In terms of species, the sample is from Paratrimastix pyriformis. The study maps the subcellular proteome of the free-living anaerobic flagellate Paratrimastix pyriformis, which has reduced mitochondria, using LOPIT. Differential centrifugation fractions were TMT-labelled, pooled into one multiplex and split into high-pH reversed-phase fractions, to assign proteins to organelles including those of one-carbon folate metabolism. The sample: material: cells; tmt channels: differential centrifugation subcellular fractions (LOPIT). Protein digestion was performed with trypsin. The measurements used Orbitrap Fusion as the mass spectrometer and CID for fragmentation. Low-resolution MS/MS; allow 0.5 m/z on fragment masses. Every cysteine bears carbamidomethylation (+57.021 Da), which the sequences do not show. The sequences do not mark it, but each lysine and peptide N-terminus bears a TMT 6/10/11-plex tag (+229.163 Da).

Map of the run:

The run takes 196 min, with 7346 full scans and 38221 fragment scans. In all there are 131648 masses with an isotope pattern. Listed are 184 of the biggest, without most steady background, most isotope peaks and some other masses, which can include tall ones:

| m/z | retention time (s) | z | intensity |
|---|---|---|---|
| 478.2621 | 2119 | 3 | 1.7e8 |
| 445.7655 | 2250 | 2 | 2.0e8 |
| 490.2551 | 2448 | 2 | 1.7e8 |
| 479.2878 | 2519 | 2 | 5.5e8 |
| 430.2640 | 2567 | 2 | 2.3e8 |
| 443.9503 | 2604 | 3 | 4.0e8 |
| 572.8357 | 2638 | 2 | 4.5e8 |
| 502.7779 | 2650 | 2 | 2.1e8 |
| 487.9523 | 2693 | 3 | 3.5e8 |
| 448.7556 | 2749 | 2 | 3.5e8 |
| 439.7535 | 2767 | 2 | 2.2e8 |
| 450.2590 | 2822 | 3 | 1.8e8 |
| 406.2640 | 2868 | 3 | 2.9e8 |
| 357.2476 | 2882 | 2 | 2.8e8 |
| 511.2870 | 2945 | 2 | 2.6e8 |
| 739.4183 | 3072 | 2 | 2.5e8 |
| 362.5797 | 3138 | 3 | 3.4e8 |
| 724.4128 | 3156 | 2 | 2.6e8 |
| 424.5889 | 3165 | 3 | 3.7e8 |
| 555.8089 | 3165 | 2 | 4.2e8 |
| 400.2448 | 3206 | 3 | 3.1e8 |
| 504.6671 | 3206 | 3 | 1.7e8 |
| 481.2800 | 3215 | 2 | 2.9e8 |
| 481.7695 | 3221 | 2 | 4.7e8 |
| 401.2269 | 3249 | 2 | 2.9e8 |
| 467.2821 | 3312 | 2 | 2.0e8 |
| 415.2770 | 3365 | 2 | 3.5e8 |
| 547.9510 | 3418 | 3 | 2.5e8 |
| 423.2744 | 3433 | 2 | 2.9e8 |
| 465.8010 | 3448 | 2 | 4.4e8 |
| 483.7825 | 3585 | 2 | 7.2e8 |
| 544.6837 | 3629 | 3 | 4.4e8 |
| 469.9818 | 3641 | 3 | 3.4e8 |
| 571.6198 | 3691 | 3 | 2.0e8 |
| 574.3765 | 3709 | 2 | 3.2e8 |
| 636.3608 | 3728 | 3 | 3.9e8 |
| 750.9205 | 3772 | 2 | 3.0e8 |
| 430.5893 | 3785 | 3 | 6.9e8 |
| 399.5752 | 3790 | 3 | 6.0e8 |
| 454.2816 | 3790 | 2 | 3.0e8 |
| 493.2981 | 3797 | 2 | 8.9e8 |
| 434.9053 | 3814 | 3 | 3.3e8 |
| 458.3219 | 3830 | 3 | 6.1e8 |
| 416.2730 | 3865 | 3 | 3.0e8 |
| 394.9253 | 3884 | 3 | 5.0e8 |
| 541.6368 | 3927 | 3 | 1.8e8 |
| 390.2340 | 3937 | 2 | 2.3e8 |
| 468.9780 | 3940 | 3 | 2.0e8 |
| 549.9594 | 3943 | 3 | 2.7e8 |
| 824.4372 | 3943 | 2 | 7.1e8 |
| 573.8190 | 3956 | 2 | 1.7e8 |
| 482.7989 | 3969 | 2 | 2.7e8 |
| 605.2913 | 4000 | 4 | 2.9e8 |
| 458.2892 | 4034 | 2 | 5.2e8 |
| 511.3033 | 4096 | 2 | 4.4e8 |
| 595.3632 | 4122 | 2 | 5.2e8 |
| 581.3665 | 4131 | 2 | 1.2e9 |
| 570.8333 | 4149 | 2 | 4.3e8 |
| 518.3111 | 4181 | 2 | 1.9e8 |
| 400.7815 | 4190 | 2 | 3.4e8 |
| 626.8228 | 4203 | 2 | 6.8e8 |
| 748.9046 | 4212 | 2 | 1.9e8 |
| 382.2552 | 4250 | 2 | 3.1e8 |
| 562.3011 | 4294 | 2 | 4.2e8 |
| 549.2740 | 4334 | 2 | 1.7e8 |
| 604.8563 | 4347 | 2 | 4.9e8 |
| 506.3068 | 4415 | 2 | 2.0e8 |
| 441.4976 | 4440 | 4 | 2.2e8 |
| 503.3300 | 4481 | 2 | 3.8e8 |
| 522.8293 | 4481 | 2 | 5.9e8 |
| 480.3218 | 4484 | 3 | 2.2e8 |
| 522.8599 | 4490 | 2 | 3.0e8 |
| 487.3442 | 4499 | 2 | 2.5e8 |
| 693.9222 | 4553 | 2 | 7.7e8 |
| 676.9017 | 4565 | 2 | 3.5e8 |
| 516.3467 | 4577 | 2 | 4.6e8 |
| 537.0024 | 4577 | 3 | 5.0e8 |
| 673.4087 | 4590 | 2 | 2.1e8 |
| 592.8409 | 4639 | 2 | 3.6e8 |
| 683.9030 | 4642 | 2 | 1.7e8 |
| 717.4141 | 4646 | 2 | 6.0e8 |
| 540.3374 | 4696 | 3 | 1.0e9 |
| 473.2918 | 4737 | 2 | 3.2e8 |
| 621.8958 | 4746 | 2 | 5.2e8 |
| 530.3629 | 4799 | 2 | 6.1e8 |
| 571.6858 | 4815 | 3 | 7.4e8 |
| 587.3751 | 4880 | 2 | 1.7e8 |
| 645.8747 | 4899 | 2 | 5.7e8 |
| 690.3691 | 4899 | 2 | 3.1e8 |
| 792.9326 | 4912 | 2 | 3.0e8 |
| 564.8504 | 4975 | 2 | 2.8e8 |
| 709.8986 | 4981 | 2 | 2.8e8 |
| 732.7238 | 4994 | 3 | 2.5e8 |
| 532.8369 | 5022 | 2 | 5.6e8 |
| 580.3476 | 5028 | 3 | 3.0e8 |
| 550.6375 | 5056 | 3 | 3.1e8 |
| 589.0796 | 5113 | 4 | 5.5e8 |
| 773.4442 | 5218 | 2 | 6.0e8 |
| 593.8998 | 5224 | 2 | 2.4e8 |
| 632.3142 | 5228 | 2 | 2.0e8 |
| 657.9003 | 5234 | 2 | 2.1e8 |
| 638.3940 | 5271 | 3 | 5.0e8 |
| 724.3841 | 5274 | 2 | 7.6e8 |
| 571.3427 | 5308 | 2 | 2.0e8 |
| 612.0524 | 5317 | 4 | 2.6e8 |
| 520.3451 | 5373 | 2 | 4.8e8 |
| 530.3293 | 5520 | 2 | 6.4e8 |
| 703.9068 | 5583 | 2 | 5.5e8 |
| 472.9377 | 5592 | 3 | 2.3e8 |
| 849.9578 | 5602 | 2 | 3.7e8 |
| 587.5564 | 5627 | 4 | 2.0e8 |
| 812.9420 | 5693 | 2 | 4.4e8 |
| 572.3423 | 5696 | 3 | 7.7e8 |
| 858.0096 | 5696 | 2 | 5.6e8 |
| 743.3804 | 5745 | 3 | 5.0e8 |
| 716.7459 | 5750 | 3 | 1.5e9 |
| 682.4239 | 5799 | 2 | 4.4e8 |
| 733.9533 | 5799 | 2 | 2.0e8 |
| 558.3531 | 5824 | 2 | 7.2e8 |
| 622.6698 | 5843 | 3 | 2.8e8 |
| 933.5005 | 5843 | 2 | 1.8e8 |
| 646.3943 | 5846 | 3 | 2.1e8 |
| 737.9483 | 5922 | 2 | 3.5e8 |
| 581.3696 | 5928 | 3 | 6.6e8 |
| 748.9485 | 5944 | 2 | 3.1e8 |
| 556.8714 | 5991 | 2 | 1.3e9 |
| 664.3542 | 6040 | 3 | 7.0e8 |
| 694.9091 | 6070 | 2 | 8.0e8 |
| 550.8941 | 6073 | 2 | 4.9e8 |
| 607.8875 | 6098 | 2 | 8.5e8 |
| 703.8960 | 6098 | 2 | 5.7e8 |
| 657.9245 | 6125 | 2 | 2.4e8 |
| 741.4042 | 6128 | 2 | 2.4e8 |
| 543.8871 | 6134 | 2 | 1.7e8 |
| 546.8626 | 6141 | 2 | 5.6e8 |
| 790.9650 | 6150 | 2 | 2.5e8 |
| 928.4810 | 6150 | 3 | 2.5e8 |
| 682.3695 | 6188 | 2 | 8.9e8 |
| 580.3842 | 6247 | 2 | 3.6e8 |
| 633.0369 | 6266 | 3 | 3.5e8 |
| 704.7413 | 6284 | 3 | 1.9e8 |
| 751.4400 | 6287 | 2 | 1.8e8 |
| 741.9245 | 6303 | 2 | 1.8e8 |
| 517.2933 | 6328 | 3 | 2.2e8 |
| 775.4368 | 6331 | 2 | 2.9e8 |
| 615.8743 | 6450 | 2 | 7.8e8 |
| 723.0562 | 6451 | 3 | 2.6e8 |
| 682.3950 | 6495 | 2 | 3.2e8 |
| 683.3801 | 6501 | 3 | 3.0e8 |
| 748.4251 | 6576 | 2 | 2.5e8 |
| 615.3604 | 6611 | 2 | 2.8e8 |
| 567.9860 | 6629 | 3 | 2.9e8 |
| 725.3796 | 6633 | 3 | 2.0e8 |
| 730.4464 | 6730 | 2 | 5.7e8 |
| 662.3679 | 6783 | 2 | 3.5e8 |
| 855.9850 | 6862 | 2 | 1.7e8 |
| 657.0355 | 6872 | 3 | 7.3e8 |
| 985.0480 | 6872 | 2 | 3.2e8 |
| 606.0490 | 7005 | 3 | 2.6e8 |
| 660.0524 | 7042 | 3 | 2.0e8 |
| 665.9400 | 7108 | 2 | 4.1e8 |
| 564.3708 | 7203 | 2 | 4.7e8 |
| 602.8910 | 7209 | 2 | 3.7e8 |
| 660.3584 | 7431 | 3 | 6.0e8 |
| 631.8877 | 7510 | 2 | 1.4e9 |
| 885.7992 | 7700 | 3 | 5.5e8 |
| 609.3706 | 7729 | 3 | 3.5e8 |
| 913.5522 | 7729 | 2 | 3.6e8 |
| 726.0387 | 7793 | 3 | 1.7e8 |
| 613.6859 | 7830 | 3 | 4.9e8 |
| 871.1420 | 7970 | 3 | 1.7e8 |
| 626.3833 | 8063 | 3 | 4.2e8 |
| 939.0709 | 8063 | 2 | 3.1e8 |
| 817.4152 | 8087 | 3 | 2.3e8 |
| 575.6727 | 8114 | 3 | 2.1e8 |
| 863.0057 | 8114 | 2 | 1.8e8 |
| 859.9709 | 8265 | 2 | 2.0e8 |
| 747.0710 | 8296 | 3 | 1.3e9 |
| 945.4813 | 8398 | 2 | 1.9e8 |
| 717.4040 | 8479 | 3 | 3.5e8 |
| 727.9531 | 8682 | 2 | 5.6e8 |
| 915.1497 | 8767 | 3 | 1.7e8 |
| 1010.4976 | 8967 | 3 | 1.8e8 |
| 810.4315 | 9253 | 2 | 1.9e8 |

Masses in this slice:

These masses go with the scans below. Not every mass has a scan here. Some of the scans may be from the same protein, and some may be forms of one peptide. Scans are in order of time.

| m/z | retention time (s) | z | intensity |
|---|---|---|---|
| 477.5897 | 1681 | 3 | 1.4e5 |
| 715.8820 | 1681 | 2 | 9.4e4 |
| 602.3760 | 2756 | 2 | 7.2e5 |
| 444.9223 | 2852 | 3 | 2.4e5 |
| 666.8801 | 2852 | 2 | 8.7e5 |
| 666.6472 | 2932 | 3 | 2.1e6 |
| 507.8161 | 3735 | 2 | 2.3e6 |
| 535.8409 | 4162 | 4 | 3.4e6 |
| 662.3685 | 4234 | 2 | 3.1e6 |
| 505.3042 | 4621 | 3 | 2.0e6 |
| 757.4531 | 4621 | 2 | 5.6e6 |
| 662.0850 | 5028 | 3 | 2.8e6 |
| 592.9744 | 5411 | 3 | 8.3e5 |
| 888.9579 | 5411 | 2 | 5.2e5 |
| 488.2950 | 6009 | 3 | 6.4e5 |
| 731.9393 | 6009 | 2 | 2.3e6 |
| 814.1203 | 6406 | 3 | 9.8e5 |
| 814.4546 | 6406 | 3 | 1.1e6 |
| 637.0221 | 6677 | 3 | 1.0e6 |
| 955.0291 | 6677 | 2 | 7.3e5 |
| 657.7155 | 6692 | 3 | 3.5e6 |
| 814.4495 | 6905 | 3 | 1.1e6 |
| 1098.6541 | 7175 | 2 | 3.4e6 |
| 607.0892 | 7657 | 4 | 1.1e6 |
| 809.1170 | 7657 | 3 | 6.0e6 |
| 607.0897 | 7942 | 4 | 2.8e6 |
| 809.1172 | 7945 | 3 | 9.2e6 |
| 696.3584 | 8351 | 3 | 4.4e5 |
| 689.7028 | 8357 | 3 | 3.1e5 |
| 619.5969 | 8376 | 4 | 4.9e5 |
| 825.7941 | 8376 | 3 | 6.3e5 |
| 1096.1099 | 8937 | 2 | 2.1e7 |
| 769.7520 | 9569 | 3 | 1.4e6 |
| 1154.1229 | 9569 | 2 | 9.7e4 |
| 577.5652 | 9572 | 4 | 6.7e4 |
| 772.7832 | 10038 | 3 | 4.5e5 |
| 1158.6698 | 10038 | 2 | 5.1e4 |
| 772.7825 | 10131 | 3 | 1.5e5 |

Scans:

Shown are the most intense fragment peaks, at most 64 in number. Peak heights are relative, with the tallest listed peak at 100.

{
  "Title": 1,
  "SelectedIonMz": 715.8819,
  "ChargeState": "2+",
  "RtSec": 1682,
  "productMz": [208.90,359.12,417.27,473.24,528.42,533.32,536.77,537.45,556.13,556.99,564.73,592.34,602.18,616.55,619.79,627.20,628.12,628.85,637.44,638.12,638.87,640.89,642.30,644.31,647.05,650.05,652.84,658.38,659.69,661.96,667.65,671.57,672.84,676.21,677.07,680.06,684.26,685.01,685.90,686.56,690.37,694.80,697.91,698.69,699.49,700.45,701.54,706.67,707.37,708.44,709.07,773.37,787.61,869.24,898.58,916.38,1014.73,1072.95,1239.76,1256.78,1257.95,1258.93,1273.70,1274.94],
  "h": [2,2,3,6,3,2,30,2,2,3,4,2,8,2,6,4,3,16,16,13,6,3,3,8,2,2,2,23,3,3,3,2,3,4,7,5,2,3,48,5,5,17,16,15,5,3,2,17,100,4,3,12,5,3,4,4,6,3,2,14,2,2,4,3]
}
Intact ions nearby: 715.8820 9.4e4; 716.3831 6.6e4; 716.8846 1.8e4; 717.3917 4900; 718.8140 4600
Labelled peaks: 707.37 (parent-H2O 2+), 536.77 (y8 2+), 658.38 (y5), 628.85 (b8 2+), 1256.78 (b8), 773.37 (b4), 644.31 (b3), 1014.73 (b6), 787.61 (y6), 898.58 (y7-H2O), 916.38 (y7), 417.27 (y3), 1239.76 (b8-NH3), 359.12 (b1), 616.55 (a3), 1257.95 (b8 M+1)
Putative IDs: {"EREEIQNQR": "confident, 99%"}

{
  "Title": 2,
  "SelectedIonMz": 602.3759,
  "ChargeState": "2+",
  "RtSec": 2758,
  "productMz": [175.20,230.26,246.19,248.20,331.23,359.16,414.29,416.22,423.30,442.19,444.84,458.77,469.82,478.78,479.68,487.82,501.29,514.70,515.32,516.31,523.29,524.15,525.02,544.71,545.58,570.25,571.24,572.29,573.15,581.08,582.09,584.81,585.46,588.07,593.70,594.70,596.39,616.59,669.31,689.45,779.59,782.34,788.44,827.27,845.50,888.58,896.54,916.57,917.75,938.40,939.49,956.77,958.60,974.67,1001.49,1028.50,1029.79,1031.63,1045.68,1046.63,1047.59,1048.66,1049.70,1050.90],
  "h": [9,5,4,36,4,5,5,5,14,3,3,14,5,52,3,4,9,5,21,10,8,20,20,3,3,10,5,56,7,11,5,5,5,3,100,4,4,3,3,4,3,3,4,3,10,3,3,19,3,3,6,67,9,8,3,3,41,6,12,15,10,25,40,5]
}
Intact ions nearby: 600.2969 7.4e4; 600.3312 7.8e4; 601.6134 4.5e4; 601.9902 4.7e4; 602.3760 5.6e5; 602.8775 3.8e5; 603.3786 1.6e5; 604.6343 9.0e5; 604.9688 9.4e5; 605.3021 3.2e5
Labelled peaks: none made
Putative IDs: no confident match

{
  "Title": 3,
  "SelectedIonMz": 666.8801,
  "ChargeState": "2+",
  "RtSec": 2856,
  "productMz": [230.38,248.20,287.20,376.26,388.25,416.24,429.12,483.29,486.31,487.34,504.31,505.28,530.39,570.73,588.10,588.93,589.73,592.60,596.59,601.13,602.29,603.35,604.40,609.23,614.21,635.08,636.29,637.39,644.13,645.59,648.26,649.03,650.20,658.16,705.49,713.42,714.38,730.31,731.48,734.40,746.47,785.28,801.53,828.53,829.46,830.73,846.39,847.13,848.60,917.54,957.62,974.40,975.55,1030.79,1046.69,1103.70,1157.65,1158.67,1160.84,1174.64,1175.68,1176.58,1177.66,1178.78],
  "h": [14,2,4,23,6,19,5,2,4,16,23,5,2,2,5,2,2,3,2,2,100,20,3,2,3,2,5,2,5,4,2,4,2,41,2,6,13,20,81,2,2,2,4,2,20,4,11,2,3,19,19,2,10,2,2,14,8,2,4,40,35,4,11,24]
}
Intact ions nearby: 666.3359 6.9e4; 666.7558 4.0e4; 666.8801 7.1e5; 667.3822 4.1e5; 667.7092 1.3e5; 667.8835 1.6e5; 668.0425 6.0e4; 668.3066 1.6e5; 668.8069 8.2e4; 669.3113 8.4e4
Labelled peaks: 602.29 (b4), 731.48 (y4), 658.16 (parent-H2O 2+), 504.31 (y2), 376.26 (y1), 730.31 (b5), 829.46 (b6), 917.54 (y6), 957.62 (b7), 416.24 (b2), 487.34 (b3 or y2-NH3), 714.38 (y4-NH3), 846.39 (y5), 388.25 (a2), 505.28 (y2 M+1), 287.20 (b1), 486.31 (y2-H2O), 1046.69 (y7), 828.53 (y5-H2O)
Putative IDs: {"GEADQVQK": "confident, 99%"}

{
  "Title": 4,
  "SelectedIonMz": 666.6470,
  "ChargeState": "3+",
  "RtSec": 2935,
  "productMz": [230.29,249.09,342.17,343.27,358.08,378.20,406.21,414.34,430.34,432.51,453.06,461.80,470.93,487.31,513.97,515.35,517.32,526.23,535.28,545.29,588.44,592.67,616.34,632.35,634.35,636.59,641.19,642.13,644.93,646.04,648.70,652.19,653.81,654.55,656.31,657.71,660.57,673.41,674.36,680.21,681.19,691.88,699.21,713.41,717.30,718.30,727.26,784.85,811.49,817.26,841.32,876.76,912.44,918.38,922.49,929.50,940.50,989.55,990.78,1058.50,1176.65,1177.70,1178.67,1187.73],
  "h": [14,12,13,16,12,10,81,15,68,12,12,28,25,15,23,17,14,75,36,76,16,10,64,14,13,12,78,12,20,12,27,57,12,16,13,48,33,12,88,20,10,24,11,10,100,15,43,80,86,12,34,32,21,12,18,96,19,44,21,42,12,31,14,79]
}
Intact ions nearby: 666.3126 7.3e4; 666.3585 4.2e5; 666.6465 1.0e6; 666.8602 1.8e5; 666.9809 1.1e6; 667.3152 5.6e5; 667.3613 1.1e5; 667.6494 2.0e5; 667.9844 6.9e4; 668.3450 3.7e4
Labelled peaks: 717.30 (b4), 929.50 (b6), 674.36 (y6), 811.49 (y7), 406.21 (y7 2+), 784.85 (b11 2+), 641.19 (y11 2+), 545.29 (y5), 430.34 (y4), 616.34 (b3), 727.26 (b10 2+), 1058.50 (b7), 535.28 (y9 2+), 841.32 (b12 2+), 660.57 (parent-H2O 3+), 876.76 (b13 2+), 461.80 (y12 3+ or y8-H2O 2+), 470.93 (y8 2+), 691.88 (y12 2+), 912.44 (b14 2+ or b6-NH3), 940.50 (y8), 922.49 (y8-H2O), 588.44 (a3), 718.30 (b4 M+1), 487.31 (b2), 632.35 (y11-H2O 2+), 656.31 (y6-H2O), 653.81 (b9-H2O 2+), 592.67 (y10 2+)
Putative IDs: {"QEETPDEEHEDLAAR": "confident, 99%"}

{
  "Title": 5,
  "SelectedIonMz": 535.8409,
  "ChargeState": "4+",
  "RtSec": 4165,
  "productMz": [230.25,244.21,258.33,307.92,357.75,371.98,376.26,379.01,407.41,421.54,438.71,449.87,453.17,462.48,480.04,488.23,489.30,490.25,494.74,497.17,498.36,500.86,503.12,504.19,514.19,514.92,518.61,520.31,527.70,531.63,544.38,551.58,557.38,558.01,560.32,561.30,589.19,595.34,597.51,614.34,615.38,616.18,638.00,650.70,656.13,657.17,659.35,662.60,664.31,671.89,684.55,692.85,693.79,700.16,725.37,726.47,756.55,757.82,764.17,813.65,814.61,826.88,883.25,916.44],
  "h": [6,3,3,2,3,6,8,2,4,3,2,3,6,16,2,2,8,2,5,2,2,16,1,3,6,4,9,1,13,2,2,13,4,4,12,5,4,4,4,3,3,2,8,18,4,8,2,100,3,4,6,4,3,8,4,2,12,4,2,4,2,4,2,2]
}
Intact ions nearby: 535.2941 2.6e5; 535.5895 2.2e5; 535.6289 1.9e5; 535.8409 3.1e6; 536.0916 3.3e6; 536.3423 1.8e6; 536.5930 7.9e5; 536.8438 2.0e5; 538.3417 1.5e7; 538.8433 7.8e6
Labelled peaks: 650.70 (y8 2+), 462.48 (b8 3+), 527.70 (b10 3+), 551.58 (b11 3+), 756.55 (y5), 560.32 (y3), 700.16 (y9 2+), 376.26 (y1), 489.30 (y2), 561.30 (y3 M+1), 725.37 (b4-NH3), 692.85 (b8 2+), 557.38 (y6 2+), 614.34 (b3), 449.87 (b6 2+), 659.35 (y4), 490.25 (y2 M+1), 883.25 (b12 2+), 726.47 (b4-NH3 M+1)
Putative IDs: {"REVQVGEKPVAIK": "confident, 99%"}

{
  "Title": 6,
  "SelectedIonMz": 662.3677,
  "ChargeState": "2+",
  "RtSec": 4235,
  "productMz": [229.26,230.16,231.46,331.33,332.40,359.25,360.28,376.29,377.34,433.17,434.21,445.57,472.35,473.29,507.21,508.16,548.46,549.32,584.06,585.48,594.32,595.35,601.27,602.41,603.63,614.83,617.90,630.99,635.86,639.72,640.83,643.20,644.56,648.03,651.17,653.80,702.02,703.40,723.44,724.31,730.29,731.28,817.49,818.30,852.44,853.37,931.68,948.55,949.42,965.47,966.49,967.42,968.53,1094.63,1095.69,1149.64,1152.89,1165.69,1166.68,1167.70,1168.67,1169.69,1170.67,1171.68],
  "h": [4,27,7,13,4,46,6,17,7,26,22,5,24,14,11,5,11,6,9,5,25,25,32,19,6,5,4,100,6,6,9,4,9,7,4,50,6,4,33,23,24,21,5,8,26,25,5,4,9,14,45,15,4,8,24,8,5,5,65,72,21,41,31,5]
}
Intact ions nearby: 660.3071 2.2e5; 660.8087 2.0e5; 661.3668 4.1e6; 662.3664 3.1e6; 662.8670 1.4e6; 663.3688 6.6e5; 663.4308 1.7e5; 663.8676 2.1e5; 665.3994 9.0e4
Labelled peaks: 653.80 (parent-H2O 2+), 359.25 (b1), 723.44 (y4), 601.27 (b3), 852.44 (y5), 594.32 (y3), 730.29 (b4), 472.35 (b2), 376.29 (y1), 965.47 (y6), 331.33 (a1), 507.21 (y2), 360.28 (b1 M+1), 817.49 (b5)
Putative IDs: {"ELEESMK": "confident, 99%"}

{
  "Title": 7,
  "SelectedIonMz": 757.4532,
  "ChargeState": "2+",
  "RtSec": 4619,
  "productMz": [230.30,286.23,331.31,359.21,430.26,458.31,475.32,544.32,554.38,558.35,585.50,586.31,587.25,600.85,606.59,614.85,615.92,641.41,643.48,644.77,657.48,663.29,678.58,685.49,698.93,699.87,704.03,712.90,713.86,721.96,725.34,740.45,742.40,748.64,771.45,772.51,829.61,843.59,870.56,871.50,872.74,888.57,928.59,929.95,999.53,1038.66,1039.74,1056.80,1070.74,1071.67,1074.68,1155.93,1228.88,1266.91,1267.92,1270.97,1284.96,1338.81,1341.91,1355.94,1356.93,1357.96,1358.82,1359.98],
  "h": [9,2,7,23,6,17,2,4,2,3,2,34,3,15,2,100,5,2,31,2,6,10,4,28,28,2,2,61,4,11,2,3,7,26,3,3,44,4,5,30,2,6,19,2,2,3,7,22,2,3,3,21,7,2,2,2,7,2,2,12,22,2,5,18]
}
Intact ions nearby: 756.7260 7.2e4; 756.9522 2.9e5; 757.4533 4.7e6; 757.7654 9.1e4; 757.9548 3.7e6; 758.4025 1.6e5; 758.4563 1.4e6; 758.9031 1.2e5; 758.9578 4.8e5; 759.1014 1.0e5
Labelled peaks: 614.85 (b7 2+), 712.90 (b9 2+), 829.61 (y6), 586.31 (b3), 643.48 (y4), 871.50 (b6), 685.49 (b4), 748.64 (parent-H2O 2+), 359.21 (b1), 1056.80 (y8), 1155.93 (y9), 928.59 (y7), 458.31 (b2), 663.29 (b8 2+), 742.40 (b5), 1228.88 (b7), 331.31 (a1), 1039.74 (y8-NH3), 657.48 (a4), 430.26 (a2), 843.59 (a6), 772.51 (y5), 1038.66 (y8-H2O), 558.35 (a3), 587.25 (b3 M+1), 286.23 (y3)
Putative IDs: {"EVQVGEKPVA": "confident, 99%"}

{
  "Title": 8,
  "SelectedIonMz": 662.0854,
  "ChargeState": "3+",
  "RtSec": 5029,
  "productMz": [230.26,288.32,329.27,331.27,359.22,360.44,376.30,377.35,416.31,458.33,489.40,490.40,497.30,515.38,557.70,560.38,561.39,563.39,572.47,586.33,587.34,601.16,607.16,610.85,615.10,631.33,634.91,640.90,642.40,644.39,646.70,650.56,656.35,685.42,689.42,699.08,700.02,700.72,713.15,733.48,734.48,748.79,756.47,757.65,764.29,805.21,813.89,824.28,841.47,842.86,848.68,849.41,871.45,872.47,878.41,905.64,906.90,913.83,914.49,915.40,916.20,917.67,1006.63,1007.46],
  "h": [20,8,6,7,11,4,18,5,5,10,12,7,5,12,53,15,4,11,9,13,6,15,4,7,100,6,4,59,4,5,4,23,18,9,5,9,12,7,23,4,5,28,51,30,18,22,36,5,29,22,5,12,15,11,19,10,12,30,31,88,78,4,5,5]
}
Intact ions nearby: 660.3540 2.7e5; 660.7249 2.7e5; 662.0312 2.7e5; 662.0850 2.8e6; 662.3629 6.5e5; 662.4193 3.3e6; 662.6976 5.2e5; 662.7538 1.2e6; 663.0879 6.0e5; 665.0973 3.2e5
Relative to scan 5, the neutral mass is about 156.10 Da lighter. Shared peaks include that scan's y1, y2, y3, y5, y6 2+, y8 2+ and y9 2+. Shifted by that mass, divided by the ion's charge: scan 5's b3 to 458.33 (b2 here), b8 2+ to 615.10 (b7 2+ here), b12 2+ to 805.21 (b11 2+ here).
Labelled peaks: 615.10 (b7 2+), 557.70 (y6 2+), 756.47 (y5), 813.89 (y11 2+), 757.65 (y5 M+1), 748.79 (b10 2+), 650.56 (y8 2+), 713.15 (b9 2+), 805.21 (b11 2+), 764.29 (y10 2+), 656.35 (parent-H2O 3+), 376.30 (y1), 871.45 (b6), 560.38 (y3), 586.33 (b3), 489.40 (y2), 700.02 (y9 2+), 872.47 (b6 M+1), 359.22 (b1), 458.33 (b2), 685.42 (b4), 331.27 (a1), 587.34 (b3 M+1), 377.35 (y1 M+1), 561.39 (y3 M+1), 642.40 (y4-NH3)
Putative IDs: {"EVQVGEKPVAIK": "confident, 99%"}

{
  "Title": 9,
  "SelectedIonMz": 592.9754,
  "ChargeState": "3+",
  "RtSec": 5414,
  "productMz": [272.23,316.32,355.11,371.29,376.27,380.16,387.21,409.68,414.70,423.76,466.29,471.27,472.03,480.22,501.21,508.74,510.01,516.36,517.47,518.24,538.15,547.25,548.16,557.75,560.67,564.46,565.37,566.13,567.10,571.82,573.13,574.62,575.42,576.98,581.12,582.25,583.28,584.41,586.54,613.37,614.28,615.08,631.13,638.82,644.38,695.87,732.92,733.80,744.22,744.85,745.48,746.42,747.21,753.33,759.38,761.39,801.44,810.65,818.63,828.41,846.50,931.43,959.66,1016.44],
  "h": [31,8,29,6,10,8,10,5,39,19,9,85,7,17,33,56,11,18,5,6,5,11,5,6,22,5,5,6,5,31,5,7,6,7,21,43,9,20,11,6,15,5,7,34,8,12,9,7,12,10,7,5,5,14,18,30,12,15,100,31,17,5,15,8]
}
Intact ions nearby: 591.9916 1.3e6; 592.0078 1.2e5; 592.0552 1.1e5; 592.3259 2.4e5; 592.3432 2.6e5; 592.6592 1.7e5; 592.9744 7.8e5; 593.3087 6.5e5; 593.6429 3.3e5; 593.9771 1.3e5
Labelled peaks: 818.63 (y7), 471.27 (b7-H2O 2+), 508.74 (b8 2+), 582.25 (b9 2+), 638.82 (b10 2+), 501.21 (y4), 272.23 (y2), 828.41 (b6-H2O), 761.39 (y6), 759.38 (b5), 846.50 (b6), 480.22 (b7 2+), 959.66 (b7), 614.28 (y5 or b4-NH3), 753.33 (b12 2+), 695.87 (b11 2+), 510.01 (y9 2+), 387.21 (y3), 466.29 (y8 2+), 1016.44 (b8), 613.37 (b4-H2O), 931.43 (y8), 409.68 (y7 2+)
Putative IDs: {"SNEAQSIGFLNDPR": "confident, 99%"}

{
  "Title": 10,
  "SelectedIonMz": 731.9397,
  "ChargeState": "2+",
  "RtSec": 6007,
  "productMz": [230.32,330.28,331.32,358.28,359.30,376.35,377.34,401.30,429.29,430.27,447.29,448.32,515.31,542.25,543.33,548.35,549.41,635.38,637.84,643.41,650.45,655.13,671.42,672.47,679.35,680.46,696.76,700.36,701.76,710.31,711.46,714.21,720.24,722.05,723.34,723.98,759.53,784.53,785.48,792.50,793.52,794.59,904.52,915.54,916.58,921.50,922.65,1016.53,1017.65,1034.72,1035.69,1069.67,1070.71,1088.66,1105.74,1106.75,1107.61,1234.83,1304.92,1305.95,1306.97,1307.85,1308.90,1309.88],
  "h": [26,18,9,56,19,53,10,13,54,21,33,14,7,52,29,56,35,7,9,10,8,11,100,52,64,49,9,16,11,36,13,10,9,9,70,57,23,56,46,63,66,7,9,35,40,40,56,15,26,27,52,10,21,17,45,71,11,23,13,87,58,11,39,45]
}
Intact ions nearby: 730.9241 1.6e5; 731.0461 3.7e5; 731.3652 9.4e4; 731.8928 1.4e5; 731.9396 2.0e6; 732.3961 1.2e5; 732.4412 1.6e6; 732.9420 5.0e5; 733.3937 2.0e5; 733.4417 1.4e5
Labelled peaks: 671.42 (b4), 723.34 (parent-H2O 2+), 679.35 (y4), 792.50 (y5), 548.35 (y3), 784.53 (b5), 358.28 (b1), 429.29 (b2), 376.35 (y1), 672.47 (b4 M+1), 542.25 (b3), 1105.74 (y8), 921.50 (y6), 915.54 (b6), 447.29 (y2), 1034.72 (y7), 1017.65 (y7-NH3), 330.28 (a1), 1088.66 (y8-NH3), 1016.53 (b7), 401.30 (a2), 377.34 (y1 M+1), 1069.67 (b8-H2O), 643.41 (a4), 904.52 (y6-NH3)
Putative IDs: {"QALELMTAK": "confident, 99%"}

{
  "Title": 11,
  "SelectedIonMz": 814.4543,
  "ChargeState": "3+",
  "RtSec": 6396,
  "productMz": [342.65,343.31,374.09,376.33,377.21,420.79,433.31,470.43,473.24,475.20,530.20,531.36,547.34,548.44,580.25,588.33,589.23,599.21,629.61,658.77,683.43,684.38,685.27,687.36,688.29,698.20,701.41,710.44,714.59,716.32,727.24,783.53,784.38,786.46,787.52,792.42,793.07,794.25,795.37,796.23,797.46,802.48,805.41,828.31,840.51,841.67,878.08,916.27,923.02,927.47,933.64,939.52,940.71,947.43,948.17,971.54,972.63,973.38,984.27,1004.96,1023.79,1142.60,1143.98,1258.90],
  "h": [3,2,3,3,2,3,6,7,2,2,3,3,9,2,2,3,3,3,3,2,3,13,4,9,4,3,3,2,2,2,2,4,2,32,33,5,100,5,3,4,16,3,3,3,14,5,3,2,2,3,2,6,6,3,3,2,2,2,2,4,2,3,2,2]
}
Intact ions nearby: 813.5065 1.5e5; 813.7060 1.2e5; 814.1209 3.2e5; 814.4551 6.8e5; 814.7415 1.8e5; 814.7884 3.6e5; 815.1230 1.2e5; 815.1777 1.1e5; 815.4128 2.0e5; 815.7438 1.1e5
Labelled peaks: 786.46 (b5), 840.51 (y6), 684.38 (y4), 547.34 (y3), 687.36 (b4), 939.52 (y7), 433.31 (y2), 841.67 (y6 M+1), 783.53 (y5), 685.27 (y4 M+1), 688.29 (b4 M+1), 420.79 (y6 2+), 342.65 (y4 2+), 588.33 (b3), 376.33 (y1), 1142.60 (b8-NH3), 548.44 (y3 M+1), 475.20 (b2), 784.38 (y5 M+1)
Putative IDs: {"NMIVVPEM[Oxidation]VGSVVGVHNGK via the M+1 peak": "fairly confident, 95%"}

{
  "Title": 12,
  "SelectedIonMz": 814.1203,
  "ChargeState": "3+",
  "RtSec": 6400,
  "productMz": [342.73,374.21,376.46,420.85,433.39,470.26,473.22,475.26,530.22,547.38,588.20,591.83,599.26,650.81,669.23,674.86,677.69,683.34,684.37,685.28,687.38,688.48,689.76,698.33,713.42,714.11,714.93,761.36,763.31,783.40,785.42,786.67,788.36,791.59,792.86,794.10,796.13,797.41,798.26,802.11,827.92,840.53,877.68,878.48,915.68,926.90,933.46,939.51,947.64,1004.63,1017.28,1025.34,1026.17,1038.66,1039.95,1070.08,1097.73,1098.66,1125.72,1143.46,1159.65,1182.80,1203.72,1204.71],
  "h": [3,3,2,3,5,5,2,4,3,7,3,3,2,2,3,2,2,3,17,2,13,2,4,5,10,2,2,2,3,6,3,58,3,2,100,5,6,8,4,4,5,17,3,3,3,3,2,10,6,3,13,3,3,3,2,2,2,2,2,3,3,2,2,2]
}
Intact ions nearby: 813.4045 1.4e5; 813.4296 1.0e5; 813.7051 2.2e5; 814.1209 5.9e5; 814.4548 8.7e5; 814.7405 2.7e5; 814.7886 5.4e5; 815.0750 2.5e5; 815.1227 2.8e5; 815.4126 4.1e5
Labelled peaks: 786.67 (b5), 840.53 (y6), 684.37 (y4), 687.38 (b4), 939.51 (y7), 547.38 (y3), 783.40 (y5), 947.64 (b16 2+), 433.39 (y2), 827.92 (y14 2+), 475.26 (b2), 591.83 (y10 2+), 1004.63 (b17 2+), 1159.65 (b8), 877.68 (y15 2+), 1038.66 (y8), 1125.72 (y9), 1182.80 (y10), 714.93 (y12 2+), 688.48 (b4 M+1), 685.28 (y4 M+1)
Putative IDs: {"NMIVVPEM[Oxidation]VGSVVGVHNGK": "confident, 99%"}

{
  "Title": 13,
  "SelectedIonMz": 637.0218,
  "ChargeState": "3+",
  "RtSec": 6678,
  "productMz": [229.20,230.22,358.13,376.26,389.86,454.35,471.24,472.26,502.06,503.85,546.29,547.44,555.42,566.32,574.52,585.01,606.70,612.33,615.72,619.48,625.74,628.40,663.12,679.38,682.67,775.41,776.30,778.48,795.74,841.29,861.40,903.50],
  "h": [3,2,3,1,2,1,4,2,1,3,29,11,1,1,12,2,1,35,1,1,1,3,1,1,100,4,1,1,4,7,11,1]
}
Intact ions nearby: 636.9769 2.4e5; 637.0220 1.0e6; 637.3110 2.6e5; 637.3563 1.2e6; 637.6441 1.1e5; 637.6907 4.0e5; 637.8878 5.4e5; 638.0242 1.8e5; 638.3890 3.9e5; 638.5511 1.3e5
Labelled peaks: 682.67 (b8 2+), 546.29 (y5), 574.52 (b3-H2O or b11 3+), 861.40 (b11 2+), 547.44 (y5 M+1), 795.74 (b10 2+), 503.85 (b7 2+)
Putative IDs: {"TFNSVEVKPEMIG": "confident, 99%"}

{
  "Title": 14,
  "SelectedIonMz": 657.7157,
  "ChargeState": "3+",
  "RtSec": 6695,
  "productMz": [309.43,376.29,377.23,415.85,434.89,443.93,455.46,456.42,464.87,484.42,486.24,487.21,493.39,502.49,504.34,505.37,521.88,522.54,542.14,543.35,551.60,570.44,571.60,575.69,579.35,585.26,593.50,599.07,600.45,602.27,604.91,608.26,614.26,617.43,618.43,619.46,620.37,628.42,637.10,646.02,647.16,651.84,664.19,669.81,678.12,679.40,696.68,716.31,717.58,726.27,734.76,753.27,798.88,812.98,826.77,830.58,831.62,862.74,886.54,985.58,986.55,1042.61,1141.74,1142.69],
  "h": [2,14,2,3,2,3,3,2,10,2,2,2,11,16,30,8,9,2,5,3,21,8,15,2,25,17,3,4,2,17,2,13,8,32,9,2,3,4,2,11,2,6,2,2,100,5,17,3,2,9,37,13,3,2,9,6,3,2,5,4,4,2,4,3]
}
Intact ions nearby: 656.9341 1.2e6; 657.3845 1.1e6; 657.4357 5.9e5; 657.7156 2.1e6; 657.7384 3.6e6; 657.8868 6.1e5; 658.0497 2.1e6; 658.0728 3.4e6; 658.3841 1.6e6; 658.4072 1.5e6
Labelled peaks: none made
Putative IDs: unassigned

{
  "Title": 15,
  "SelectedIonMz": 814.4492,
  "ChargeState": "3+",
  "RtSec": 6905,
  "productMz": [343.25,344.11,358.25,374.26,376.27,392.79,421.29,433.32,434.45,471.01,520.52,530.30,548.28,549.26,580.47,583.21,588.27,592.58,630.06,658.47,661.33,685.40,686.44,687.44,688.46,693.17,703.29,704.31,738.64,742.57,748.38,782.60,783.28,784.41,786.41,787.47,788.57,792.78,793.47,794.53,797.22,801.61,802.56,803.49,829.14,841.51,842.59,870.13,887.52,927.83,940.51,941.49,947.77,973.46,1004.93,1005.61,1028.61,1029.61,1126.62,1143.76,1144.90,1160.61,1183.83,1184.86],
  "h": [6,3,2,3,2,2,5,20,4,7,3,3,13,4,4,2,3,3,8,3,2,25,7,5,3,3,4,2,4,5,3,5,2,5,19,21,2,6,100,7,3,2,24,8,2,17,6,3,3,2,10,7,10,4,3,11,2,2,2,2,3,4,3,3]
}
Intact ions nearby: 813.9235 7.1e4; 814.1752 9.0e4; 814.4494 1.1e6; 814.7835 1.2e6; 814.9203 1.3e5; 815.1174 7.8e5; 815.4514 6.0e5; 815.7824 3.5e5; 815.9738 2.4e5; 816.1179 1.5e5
Labelled peaks: 685.40 (y4), 802.56 (b5), 433.32 (y2), 841.51 (y6), 548.28 (y3), 947.77 (b16 2+), 940.51 (y7), 803.49 (b5 M+1), 941.49 (y7 M+1), 842.59 (y6 M+1), 549.26 (y3 M+1), 434.45 (y2 M+1), 530.30 (y3-H2O), 1183.83 (y10), 376.27 (y1), 1126.62 (y9), 358.25 (y1-H2O), 1028.61 (b7)
Putative IDs: {"NM[Oxidation]IVVPEMVGSVVGVHN[Deamidated]GK": "leaning, 65%", "NMIVVPEM[Oxidation]VGSVVGVHN[Deamidated]GK": "doubtful, 30%"}
The peaks do not settle the modification site.

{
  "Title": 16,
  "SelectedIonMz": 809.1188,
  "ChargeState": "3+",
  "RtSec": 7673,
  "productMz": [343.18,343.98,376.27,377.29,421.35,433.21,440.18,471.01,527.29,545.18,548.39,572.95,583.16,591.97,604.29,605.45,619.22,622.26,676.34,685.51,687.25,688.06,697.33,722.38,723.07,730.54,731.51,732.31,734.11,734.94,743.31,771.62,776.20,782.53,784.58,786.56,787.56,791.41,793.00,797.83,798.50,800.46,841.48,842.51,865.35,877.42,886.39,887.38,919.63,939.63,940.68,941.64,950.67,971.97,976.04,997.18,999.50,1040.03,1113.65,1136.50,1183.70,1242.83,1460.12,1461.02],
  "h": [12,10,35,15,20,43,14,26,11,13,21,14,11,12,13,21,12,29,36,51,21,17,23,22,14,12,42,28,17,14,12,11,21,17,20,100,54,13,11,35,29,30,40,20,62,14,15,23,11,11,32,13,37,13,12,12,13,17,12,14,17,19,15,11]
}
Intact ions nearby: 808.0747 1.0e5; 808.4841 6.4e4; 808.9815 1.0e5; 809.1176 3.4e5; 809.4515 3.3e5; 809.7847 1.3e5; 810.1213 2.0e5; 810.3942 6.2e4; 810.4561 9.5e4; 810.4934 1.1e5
Against scan 12, the neutral mass is about 15.00 Da lighter. Recurring here: scan 12's b4, b5 and y2. Shifted by that mass, divided by the ion's charge: scan 12's b17 2+ to 997.18.
Labelled peaks: 786.56 (b5), 787.56 (b5 M+1), 685.51 (y4), 433.21 (y2), 841.48 (y6), 376.27 (y1), 940.68 (y7), 622.26 (b9 2+), 471.01 (y7 2+), 687.25 (b4), 548.39 (y3), 421.35 (y6 2+), 842.51 (y6 M+1), 784.58 (y5), 1242.83 (b9), 1183.70 (y10), 941.64 (y7 M+1), 976.04 (y17 2+), 743.31 (b12 2+), 343.18 (y4 2+), 997.18 (b17 2+), 939.63 (b16 2+), 919.63 (y16 2+), 793.00 (b13 2+)
Putative IDs: {"NMIVVPEMVGSVVGVHN[Deamidated]GK": "confident, 99%"}

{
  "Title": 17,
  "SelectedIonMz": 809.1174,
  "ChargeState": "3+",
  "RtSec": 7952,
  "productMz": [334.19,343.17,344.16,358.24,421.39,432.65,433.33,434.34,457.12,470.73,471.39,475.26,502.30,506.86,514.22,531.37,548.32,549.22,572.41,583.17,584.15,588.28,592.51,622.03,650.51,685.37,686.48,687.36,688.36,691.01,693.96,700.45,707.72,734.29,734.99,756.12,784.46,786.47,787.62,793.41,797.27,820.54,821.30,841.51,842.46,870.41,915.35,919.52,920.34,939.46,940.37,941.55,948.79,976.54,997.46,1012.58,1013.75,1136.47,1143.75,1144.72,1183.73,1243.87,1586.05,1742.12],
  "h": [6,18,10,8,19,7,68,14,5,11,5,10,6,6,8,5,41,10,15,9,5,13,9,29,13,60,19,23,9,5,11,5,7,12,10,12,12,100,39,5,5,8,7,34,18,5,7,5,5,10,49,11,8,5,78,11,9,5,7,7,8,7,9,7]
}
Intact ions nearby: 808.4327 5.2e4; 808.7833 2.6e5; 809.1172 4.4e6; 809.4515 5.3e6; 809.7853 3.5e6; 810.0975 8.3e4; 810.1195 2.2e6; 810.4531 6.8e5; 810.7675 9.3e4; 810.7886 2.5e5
The same precursor as scan 16, but 5 min later. The peaks in common include that scan's y4 2+, y5, y6, y6 2+, y7, y7 2+, y10 and y16 2+.
Labelled peaks: 786.47 (b5), 997.46 (b17 2+), 433.33 (y2), 685.37 (y4), 940.37 (y7), 548.32 (y3), 787.62 (b5 M+1), 841.51 (y6), 622.03 (b9 2+), 687.36 (b4), 421.39 (y6 2+), 686.48 (y4 M+1), 842.46 (y6 M+1), 343.17 (y4 2+), 572.41 (b8 2+), 434.34 (y2 M+1), 588.28 (b3), 650.51 (b10 2+), 784.46 (y5), 693.96 (b11 2+), 1012.58 (b7), 470.73 (y7 2+), 941.55 (y7 M+1), 475.26 (b2), 549.22 (y3 M+1), 939.46 (b16 2+), 688.36 (b4 M+1), 592.51 (y10 2+), 1183.73 (y10), 358.24 (y1-H2O), 820.54 (y14 2+), 1143.75 (b8), 707.72 (y12 2+), 506.86 (b7 2+), 919.52 (y16 2+), 793.41 (b13 2+), 531.37 (y3-NH3), 976.54 (y17 2+)
Putative IDs: {"NMIVVPEMVGSVVGVHN[Deamidated]GK": "confident, 99%"}

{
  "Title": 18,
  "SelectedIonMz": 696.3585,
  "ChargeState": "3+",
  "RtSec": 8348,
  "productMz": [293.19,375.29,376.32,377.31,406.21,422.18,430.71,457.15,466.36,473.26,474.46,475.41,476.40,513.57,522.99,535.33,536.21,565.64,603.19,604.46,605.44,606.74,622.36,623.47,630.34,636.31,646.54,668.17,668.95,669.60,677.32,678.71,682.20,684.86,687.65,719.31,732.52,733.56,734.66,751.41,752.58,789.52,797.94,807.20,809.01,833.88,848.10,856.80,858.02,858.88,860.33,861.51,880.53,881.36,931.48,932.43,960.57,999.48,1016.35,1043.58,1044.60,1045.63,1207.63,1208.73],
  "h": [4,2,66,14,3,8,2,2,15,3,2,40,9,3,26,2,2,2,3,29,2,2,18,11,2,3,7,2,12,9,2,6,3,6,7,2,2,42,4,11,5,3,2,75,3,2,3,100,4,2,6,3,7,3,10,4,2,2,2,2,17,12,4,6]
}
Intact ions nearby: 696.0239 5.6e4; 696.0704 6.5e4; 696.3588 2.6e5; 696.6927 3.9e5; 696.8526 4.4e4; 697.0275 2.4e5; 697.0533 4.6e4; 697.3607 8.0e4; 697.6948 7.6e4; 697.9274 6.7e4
Labelled peaks: 856.80 (b13 2+), 807.20 (b12 2+ or y12 2+), 376.32 (y1), 733.56 (b11 2+), 475.41 (y2), 604.46 (b9 2+ or y3-H2O), 522.99 (b8 2+), 622.36 (y3), 1044.60 (b8), 466.36 (b7 2+), 377.31 (y1 M+1), 1045.63 (b8 M+1), 668.95 (b10 2+), 751.41 (y4), 931.48 (b7), 476.40 (y2 M+1), 880.53 (y5), 860.33 (b6), 752.58 (y4 M+1), 1207.63 (b9), 932.43 (b7 M+1), 789.52 (b5), 861.51 (b6 M+1), 881.36 (y5 M+1), 1043.58 (y6)
Putative IDs: {"DEEDAAALYEEFVK": "confident, 99%"}

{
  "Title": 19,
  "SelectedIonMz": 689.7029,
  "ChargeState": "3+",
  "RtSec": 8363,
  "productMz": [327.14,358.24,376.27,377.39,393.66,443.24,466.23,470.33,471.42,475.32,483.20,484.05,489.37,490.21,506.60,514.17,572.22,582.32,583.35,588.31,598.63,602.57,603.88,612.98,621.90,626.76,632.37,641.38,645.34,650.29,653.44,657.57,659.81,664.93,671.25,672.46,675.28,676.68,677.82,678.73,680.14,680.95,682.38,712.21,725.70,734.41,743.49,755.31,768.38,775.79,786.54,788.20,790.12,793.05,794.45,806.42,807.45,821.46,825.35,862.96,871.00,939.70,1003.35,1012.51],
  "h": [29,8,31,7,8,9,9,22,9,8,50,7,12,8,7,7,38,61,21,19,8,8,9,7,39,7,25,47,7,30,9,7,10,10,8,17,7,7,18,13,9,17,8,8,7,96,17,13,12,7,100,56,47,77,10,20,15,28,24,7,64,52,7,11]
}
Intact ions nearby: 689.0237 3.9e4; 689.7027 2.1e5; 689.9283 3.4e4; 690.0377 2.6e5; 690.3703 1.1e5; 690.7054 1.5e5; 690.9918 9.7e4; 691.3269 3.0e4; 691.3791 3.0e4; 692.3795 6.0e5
Compared with scan 17, this peptide measures about 358.24 Da lighter. Shared peaks include scan 17's b2, b3, b5, b7, b9 2+, b10 2+, b13 2+ and b16 2+. Moved by the same mass, divided by the ion's charge: that scan's y4 to 327.14 (y3 here), y6 to 483.20 (y5 here), y7 to 582.32 (y6 here), y10 to 825.35 (y9 here), y14 2+ to 641.38 (y13 2+ here).
Labelled peaks: 786.54 (b5), 734.41 (b12-H2O 2+), 793.05 (b13 2+), 871.00 (b15 2+), 582.32 (y6), 939.70 (b16 2+), 483.20 (y5), 641.38 (y13 2+), 621.90 (b9 2+), 650.29 (b10 2+), 327.14 (y3), 821.46 (b14 2+), 632.37 (y13-H2O 2+), 825.35 (y9), 583.35 (y6 M+1), 588.31 (b3), 743.49 (b12 2+), 768.38 (y8), 1012.51 (b7), 466.23 (y5-NH3), 475.32 (b2), 484.05 (y5 M+1), 612.98 (b9-H2O 2+)
Putative IDs: {"NMIVVPEMVGSVVGVHNG": "confident, 99%"}

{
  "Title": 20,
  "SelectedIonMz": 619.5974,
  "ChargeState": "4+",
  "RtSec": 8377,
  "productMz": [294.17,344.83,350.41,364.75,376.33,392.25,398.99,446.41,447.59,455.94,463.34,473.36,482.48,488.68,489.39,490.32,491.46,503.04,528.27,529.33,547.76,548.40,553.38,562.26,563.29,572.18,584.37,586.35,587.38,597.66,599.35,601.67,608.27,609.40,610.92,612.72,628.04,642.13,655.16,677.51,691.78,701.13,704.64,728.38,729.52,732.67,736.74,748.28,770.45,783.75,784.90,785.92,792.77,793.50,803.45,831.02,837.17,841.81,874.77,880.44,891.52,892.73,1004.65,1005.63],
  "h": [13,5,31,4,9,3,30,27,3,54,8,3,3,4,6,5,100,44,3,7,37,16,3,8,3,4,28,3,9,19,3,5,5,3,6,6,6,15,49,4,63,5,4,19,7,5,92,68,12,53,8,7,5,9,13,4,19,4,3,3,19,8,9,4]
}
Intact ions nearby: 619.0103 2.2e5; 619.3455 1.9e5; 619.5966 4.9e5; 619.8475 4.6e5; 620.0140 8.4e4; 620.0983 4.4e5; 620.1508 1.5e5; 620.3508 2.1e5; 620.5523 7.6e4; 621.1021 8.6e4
Labelled peaks: 491.46 (y11 3+ or y7 2+), 736.74 (y11 2+), 748.28 (b11 2+), 691.78 (b10 2+), 455.94 (y6 2+), 783.75 (b12 2+), 655.16 (y10 2+), 503.04 (b7 2+), 547.76 (y8 2+), 350.41 (y4 2+), 398.99 (y9 3+ or y5 2+), 584.37 (b8 2+), 446.41 (y2-NH3 or b6 2+), 728.38 (b5), 891.52 (b6), 597.66 (y9 2+), 642.13 (b9 2+), 376.33 (y1), 1004.65 (b7), 562.26 (y3), 463.34 (y2), 729.52 (b5 M+1), 1005.63 (b7 M+1), 599.35 (b4), 528.27 (b3), 563.29 (y3 M+1)
Putative IDs: {"QAVAEYLYDVLANPHVSK": "confident, 99%"}

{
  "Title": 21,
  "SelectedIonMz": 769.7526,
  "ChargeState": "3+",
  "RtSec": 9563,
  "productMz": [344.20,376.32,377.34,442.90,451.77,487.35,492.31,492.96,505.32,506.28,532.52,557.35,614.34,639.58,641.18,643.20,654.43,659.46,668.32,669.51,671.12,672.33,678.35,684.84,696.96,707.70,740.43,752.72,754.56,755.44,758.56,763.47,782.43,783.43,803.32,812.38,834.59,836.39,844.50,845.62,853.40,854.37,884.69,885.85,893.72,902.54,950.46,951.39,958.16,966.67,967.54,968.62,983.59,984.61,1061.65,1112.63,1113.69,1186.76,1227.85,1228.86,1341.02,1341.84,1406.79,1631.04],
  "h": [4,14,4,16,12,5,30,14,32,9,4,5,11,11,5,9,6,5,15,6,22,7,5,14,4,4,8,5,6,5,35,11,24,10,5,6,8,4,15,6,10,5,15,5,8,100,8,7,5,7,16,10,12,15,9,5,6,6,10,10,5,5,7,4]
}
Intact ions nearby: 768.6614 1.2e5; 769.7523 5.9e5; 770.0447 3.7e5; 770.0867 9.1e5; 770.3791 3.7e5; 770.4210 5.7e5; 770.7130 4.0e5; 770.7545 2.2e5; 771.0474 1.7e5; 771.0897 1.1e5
Labelled peaks: 505.32 (y2), 492.31 (b6 2+), 782.43 (y4), 671.12 (b9 2+), 967.54 (y6), 442.90 (b5 2+), 668.32 (y3), 376.32 (y1), 983.59 (b6), 763.47 (b11 2+), 614.34 (b8 2+), 968.62 (y6 M+1), 853.40 (y5), 783.43 (y4 M+1), 506.28 (y2 M+1), 950.46 (y6-NH3), 1406.79 (y10-NH3), 669.51 (y3 M+1), 854.37 (y5 M+1), 1112.63 (b7), 487.35 (y2-H2O), 377.34 (y1 M+1), 344.20 (b1), 836.39 (y5-NH3)
Putative IDs: {"NWLQLVEDINANYEK": "confident, 99%"}

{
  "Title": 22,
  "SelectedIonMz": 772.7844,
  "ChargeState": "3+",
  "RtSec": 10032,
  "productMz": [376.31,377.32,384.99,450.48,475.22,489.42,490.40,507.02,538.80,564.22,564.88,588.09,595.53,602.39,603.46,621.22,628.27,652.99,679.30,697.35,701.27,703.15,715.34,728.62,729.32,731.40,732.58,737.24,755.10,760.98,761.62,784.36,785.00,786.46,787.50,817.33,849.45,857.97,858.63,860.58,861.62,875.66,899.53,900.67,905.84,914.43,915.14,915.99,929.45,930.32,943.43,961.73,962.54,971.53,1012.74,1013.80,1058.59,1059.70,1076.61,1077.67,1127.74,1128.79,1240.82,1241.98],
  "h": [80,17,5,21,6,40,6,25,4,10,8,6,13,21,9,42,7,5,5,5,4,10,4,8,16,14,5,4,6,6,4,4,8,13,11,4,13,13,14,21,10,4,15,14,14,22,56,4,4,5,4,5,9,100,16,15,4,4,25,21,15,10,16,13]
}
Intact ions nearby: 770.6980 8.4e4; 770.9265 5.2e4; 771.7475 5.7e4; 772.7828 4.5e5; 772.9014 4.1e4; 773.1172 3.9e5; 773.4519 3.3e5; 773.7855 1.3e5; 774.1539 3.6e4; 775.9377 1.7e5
Labelled peaks: 971.53 (b16 2+), 376.31 (y1), 621.22 (b10 2+), 489.42 (y2), 1076.61 (y7), 507.02 (b8 2+), 914.43 (b15 2+), 602.39 (y3), 450.48 (b7 2+), 1077.67 (y7 M+1), 860.58 (y5), 377.32 (y1 M+1), 1012.74 (b8), 1240.82 (b10), 729.32 (b12 2+), 1127.74 (b9), 899.53 (b7), 731.40 (y4), 786.46 (b6), 1241.98 (b10 M+1), 595.53 (y8 2+), 857.97 (b14 2+), 1128.79 (b9 M+1), 861.62 (y5 M+1), 564.22 (b9 2+), 603.46 (y3 M+1), 628.27 (b4), 490.40 (y2 M+1), 697.35 (b5-H2O), 732.58 (y4 M+1), 652.99 (y9 2+), 961.73 (y6), 538.80 (y7 2+), 1059.70 (y7-NH3), 1058.59 (y7-H2O), 715.34 (b5)
Putative IDs: {"GVELSALLDLN[Deamidated]TEELIK": "fairly confident, 90%"}

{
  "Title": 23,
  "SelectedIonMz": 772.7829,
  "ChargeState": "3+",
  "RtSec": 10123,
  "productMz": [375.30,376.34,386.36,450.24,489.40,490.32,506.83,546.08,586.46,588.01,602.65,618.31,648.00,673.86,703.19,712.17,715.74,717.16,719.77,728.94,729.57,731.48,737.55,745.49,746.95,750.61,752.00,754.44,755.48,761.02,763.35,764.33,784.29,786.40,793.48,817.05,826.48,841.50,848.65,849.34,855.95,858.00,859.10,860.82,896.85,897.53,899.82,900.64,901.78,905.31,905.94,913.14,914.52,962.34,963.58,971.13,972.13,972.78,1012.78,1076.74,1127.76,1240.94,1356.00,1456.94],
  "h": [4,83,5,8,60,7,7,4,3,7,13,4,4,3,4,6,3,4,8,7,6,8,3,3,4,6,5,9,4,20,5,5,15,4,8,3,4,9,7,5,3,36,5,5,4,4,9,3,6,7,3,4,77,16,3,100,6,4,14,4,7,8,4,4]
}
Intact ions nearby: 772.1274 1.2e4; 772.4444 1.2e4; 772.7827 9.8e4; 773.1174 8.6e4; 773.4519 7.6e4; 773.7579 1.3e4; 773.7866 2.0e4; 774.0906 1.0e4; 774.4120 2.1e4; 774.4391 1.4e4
The same precursor as scan 22, but 2 min later. Shared peaks include scan 22's b15 2+, b16 2+, y1, y2, y3, y4, y5 and y7.
Labelled peaks: 971.13 (b16 2+), 376.34 (y1), 914.52 (b15 2+), 489.40 (y2), 858.00 (b14 2+), 962.34 (b16-H2O 2+), 1012.78 (b8), 602.65 (y3), 899.82 (b7), 1240.94 (b10), 450.24 (b7 2+), 731.48 (y4), 490.32 (y2 M+1), 1127.76 (b9), 901.78 (y14 2+), 386.36 (b2), 860.82 (y5), 1076.74 (y7), 1356.00 (b11), 1456.94 (b12), 900.64 (b7 M+1)
Putative IDs: {"GVELSALLDLN[Deamidated]TEELIK": "fairly confident, 90%"}

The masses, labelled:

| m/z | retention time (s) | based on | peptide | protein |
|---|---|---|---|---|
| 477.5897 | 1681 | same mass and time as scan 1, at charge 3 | EREEIQNQR | Transmembrane protein (A0ABQ8UPB5) |
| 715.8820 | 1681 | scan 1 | EREEIQNQR | Transmembrane protein (A0ABQ8UPB5) |
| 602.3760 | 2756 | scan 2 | unknown | - |
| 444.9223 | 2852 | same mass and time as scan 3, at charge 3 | GEADQVQK | Signal recognition particle receptor subunit beta (A0ABQ8USW6) |
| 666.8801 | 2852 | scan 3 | GEADQVQK | Signal recognition particle receptor subunit beta (A0ABQ8USW6) |
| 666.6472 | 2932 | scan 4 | QEETPDEEHEDLAAR | 40S ribosomal protein S15-3 (A0ABQ8UHZ8) |
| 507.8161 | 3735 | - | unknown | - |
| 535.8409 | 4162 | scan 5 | REVQVGEKPVAIK | 40S ribosomal protein S15-3 (A0ABQ8UHZ8) |
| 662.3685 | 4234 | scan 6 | ELEESMK | Transmembrane protein (A0ABQ8UPB5) |
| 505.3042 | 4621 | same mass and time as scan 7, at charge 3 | EVQVGEKPVA | 40S ribosomal protein S15-3 (A0ABQ8UHZ8) |
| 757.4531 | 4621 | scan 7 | EVQVGEKPVA | 40S ribosomal protein S15-3 (A0ABQ8UHZ8) |
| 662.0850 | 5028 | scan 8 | EVQVGEKPVAIK | 40S ribosomal protein S15-3 (A0ABQ8UHZ8) |
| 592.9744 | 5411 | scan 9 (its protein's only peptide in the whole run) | SNEAQSIGFLNDPR | Regulator of nonsense transcripts 1 (A0ABQ8UEK4) (rests on one peptide) |
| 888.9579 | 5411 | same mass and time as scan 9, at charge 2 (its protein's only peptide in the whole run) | SNEAQSIGFLNDPR | Regulator of nonsense transcripts 1 (A0ABQ8UEK4) (rests on one peptide) |
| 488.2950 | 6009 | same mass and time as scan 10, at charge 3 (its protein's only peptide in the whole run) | QALELMTAK | alkaline phosphatase (A0ABQ8UGM5) (rests on one peptide) |
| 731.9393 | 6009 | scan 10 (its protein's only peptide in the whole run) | QALELMTAK | alkaline phosphatase (A0ABQ8UGM5) (rests on one peptide) |
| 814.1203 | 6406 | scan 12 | NMIVVPEM[Oxidation]VGSVVGVHNGK | 40S ribosomal protein S15-3 (A0ABQ8UHZ8) |
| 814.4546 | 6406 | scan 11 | NMIVVPEM[Oxidation]VGSVVGVHNGK via the M+1 peak | 40S ribosomal protein S15-3 (A0ABQ8UHZ8) |
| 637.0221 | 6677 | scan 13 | TFNSVEVKPEMIG | 40S ribosomal protein S15-3 (A0ABQ8UHZ8) |
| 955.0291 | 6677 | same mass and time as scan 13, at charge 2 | TFNSVEVKPEMIG | 40S ribosomal protein S15-3 (A0ABQ8UHZ8) |
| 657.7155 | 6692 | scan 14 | unknown | - |
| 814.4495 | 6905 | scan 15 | NM[Oxidation]IVVPEMVGSVVGVHN[Deamidated]GK (site uncertain) | 40S ribosomal protein S15-3 (A0ABQ8UHZ8) |
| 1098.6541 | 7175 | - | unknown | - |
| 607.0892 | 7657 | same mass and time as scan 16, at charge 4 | NMIVVPEMVGSVVGVHN[Deamidated]GK | 40S ribosomal protein S15-3 (A0ABQ8UHZ8) |
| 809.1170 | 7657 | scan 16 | NMIVVPEMVGSVVGVHN[Deamidated]GK | 40S ribosomal protein S15-3 (A0ABQ8UHZ8) |
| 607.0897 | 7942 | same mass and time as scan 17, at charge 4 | NMIVVPEMVGSVVGVHN[Deamidated]GK | 40S ribosomal protein S15-3 (A0ABQ8UHZ8) |
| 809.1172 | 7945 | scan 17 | NMIVVPEMVGSVVGVHN[Deamidated]GK | 40S ribosomal protein S15-3 (A0ABQ8UHZ8) |
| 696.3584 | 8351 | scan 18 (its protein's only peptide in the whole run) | DEEDAAALYEEFVK | Uncharacterized protein (A0ABQ8USC1) (rests on one peptide) |
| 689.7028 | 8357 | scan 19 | NMIVVPEMVGSVVGVHNG | 40S ribosomal protein S15-3 (A0ABQ8UHZ8) |
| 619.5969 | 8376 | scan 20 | QAVAEYLYDVLANPHVSK | Signal recognition particle receptor subunit beta (A0ABQ8USW6) |
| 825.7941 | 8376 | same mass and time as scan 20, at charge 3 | QAVAEYLYDVLANPHVSK | Signal recognition particle receptor subunit beta (A0ABQ8USW6) |
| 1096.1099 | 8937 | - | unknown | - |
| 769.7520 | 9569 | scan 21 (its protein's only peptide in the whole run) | NWLQLVEDINANYEK | asparaginase (A0ABQ8UV37) (rests on one peptide) |
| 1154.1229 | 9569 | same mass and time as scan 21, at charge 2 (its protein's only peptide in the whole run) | NWLQLVEDINANYEK | asparaginase (A0ABQ8UV37) (rests on one peptide) |
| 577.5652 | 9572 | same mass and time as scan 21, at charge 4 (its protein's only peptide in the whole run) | NWLQLVEDINANYEK | asparaginase (A0ABQ8UV37) (rests on one peptide) |
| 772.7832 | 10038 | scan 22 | GVELSALLDLN[Deamidated]TEELIK | 40S ribosomal protein S15-3 (A0ABQ8UHZ8) |
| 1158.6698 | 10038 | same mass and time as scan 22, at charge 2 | GVELSALLDLN[Deamidated]TEELIK | 40S ribosomal protein S15-3 (A0ABQ8UHZ8) |
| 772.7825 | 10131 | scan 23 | GVELSALLDLN[Deamidated]TEELIK | 40S ribosomal protein S15-3 (A0ABQ8UHZ8) |

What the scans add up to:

- Scans 1 and 6: 2 peptides of Transmembrane protein (PAPYR_2455, A0ABQ8UPB5). These scans cover residues 99-105 and 203-211 of its 352 residues.
- Scans 3 and 20: 2 peptides of Signal recognition particle receptor subunit beta (PAPYR_1395, A0ABQ8USW6). These scans cover residues 121-138 and 247-254 of its 262 residues.
- Scans 4, 5, 7, 8, 11, 12, 13, 15, 16, 17, 19, 22 and 23: 8 peptides of 40S ribosomal protein S15-3 (PAPYR_5395, A0ABQ8UHZ8). These scans cover residues 11-25, 37-53, 83-95 and 100-131 of its 163 residues.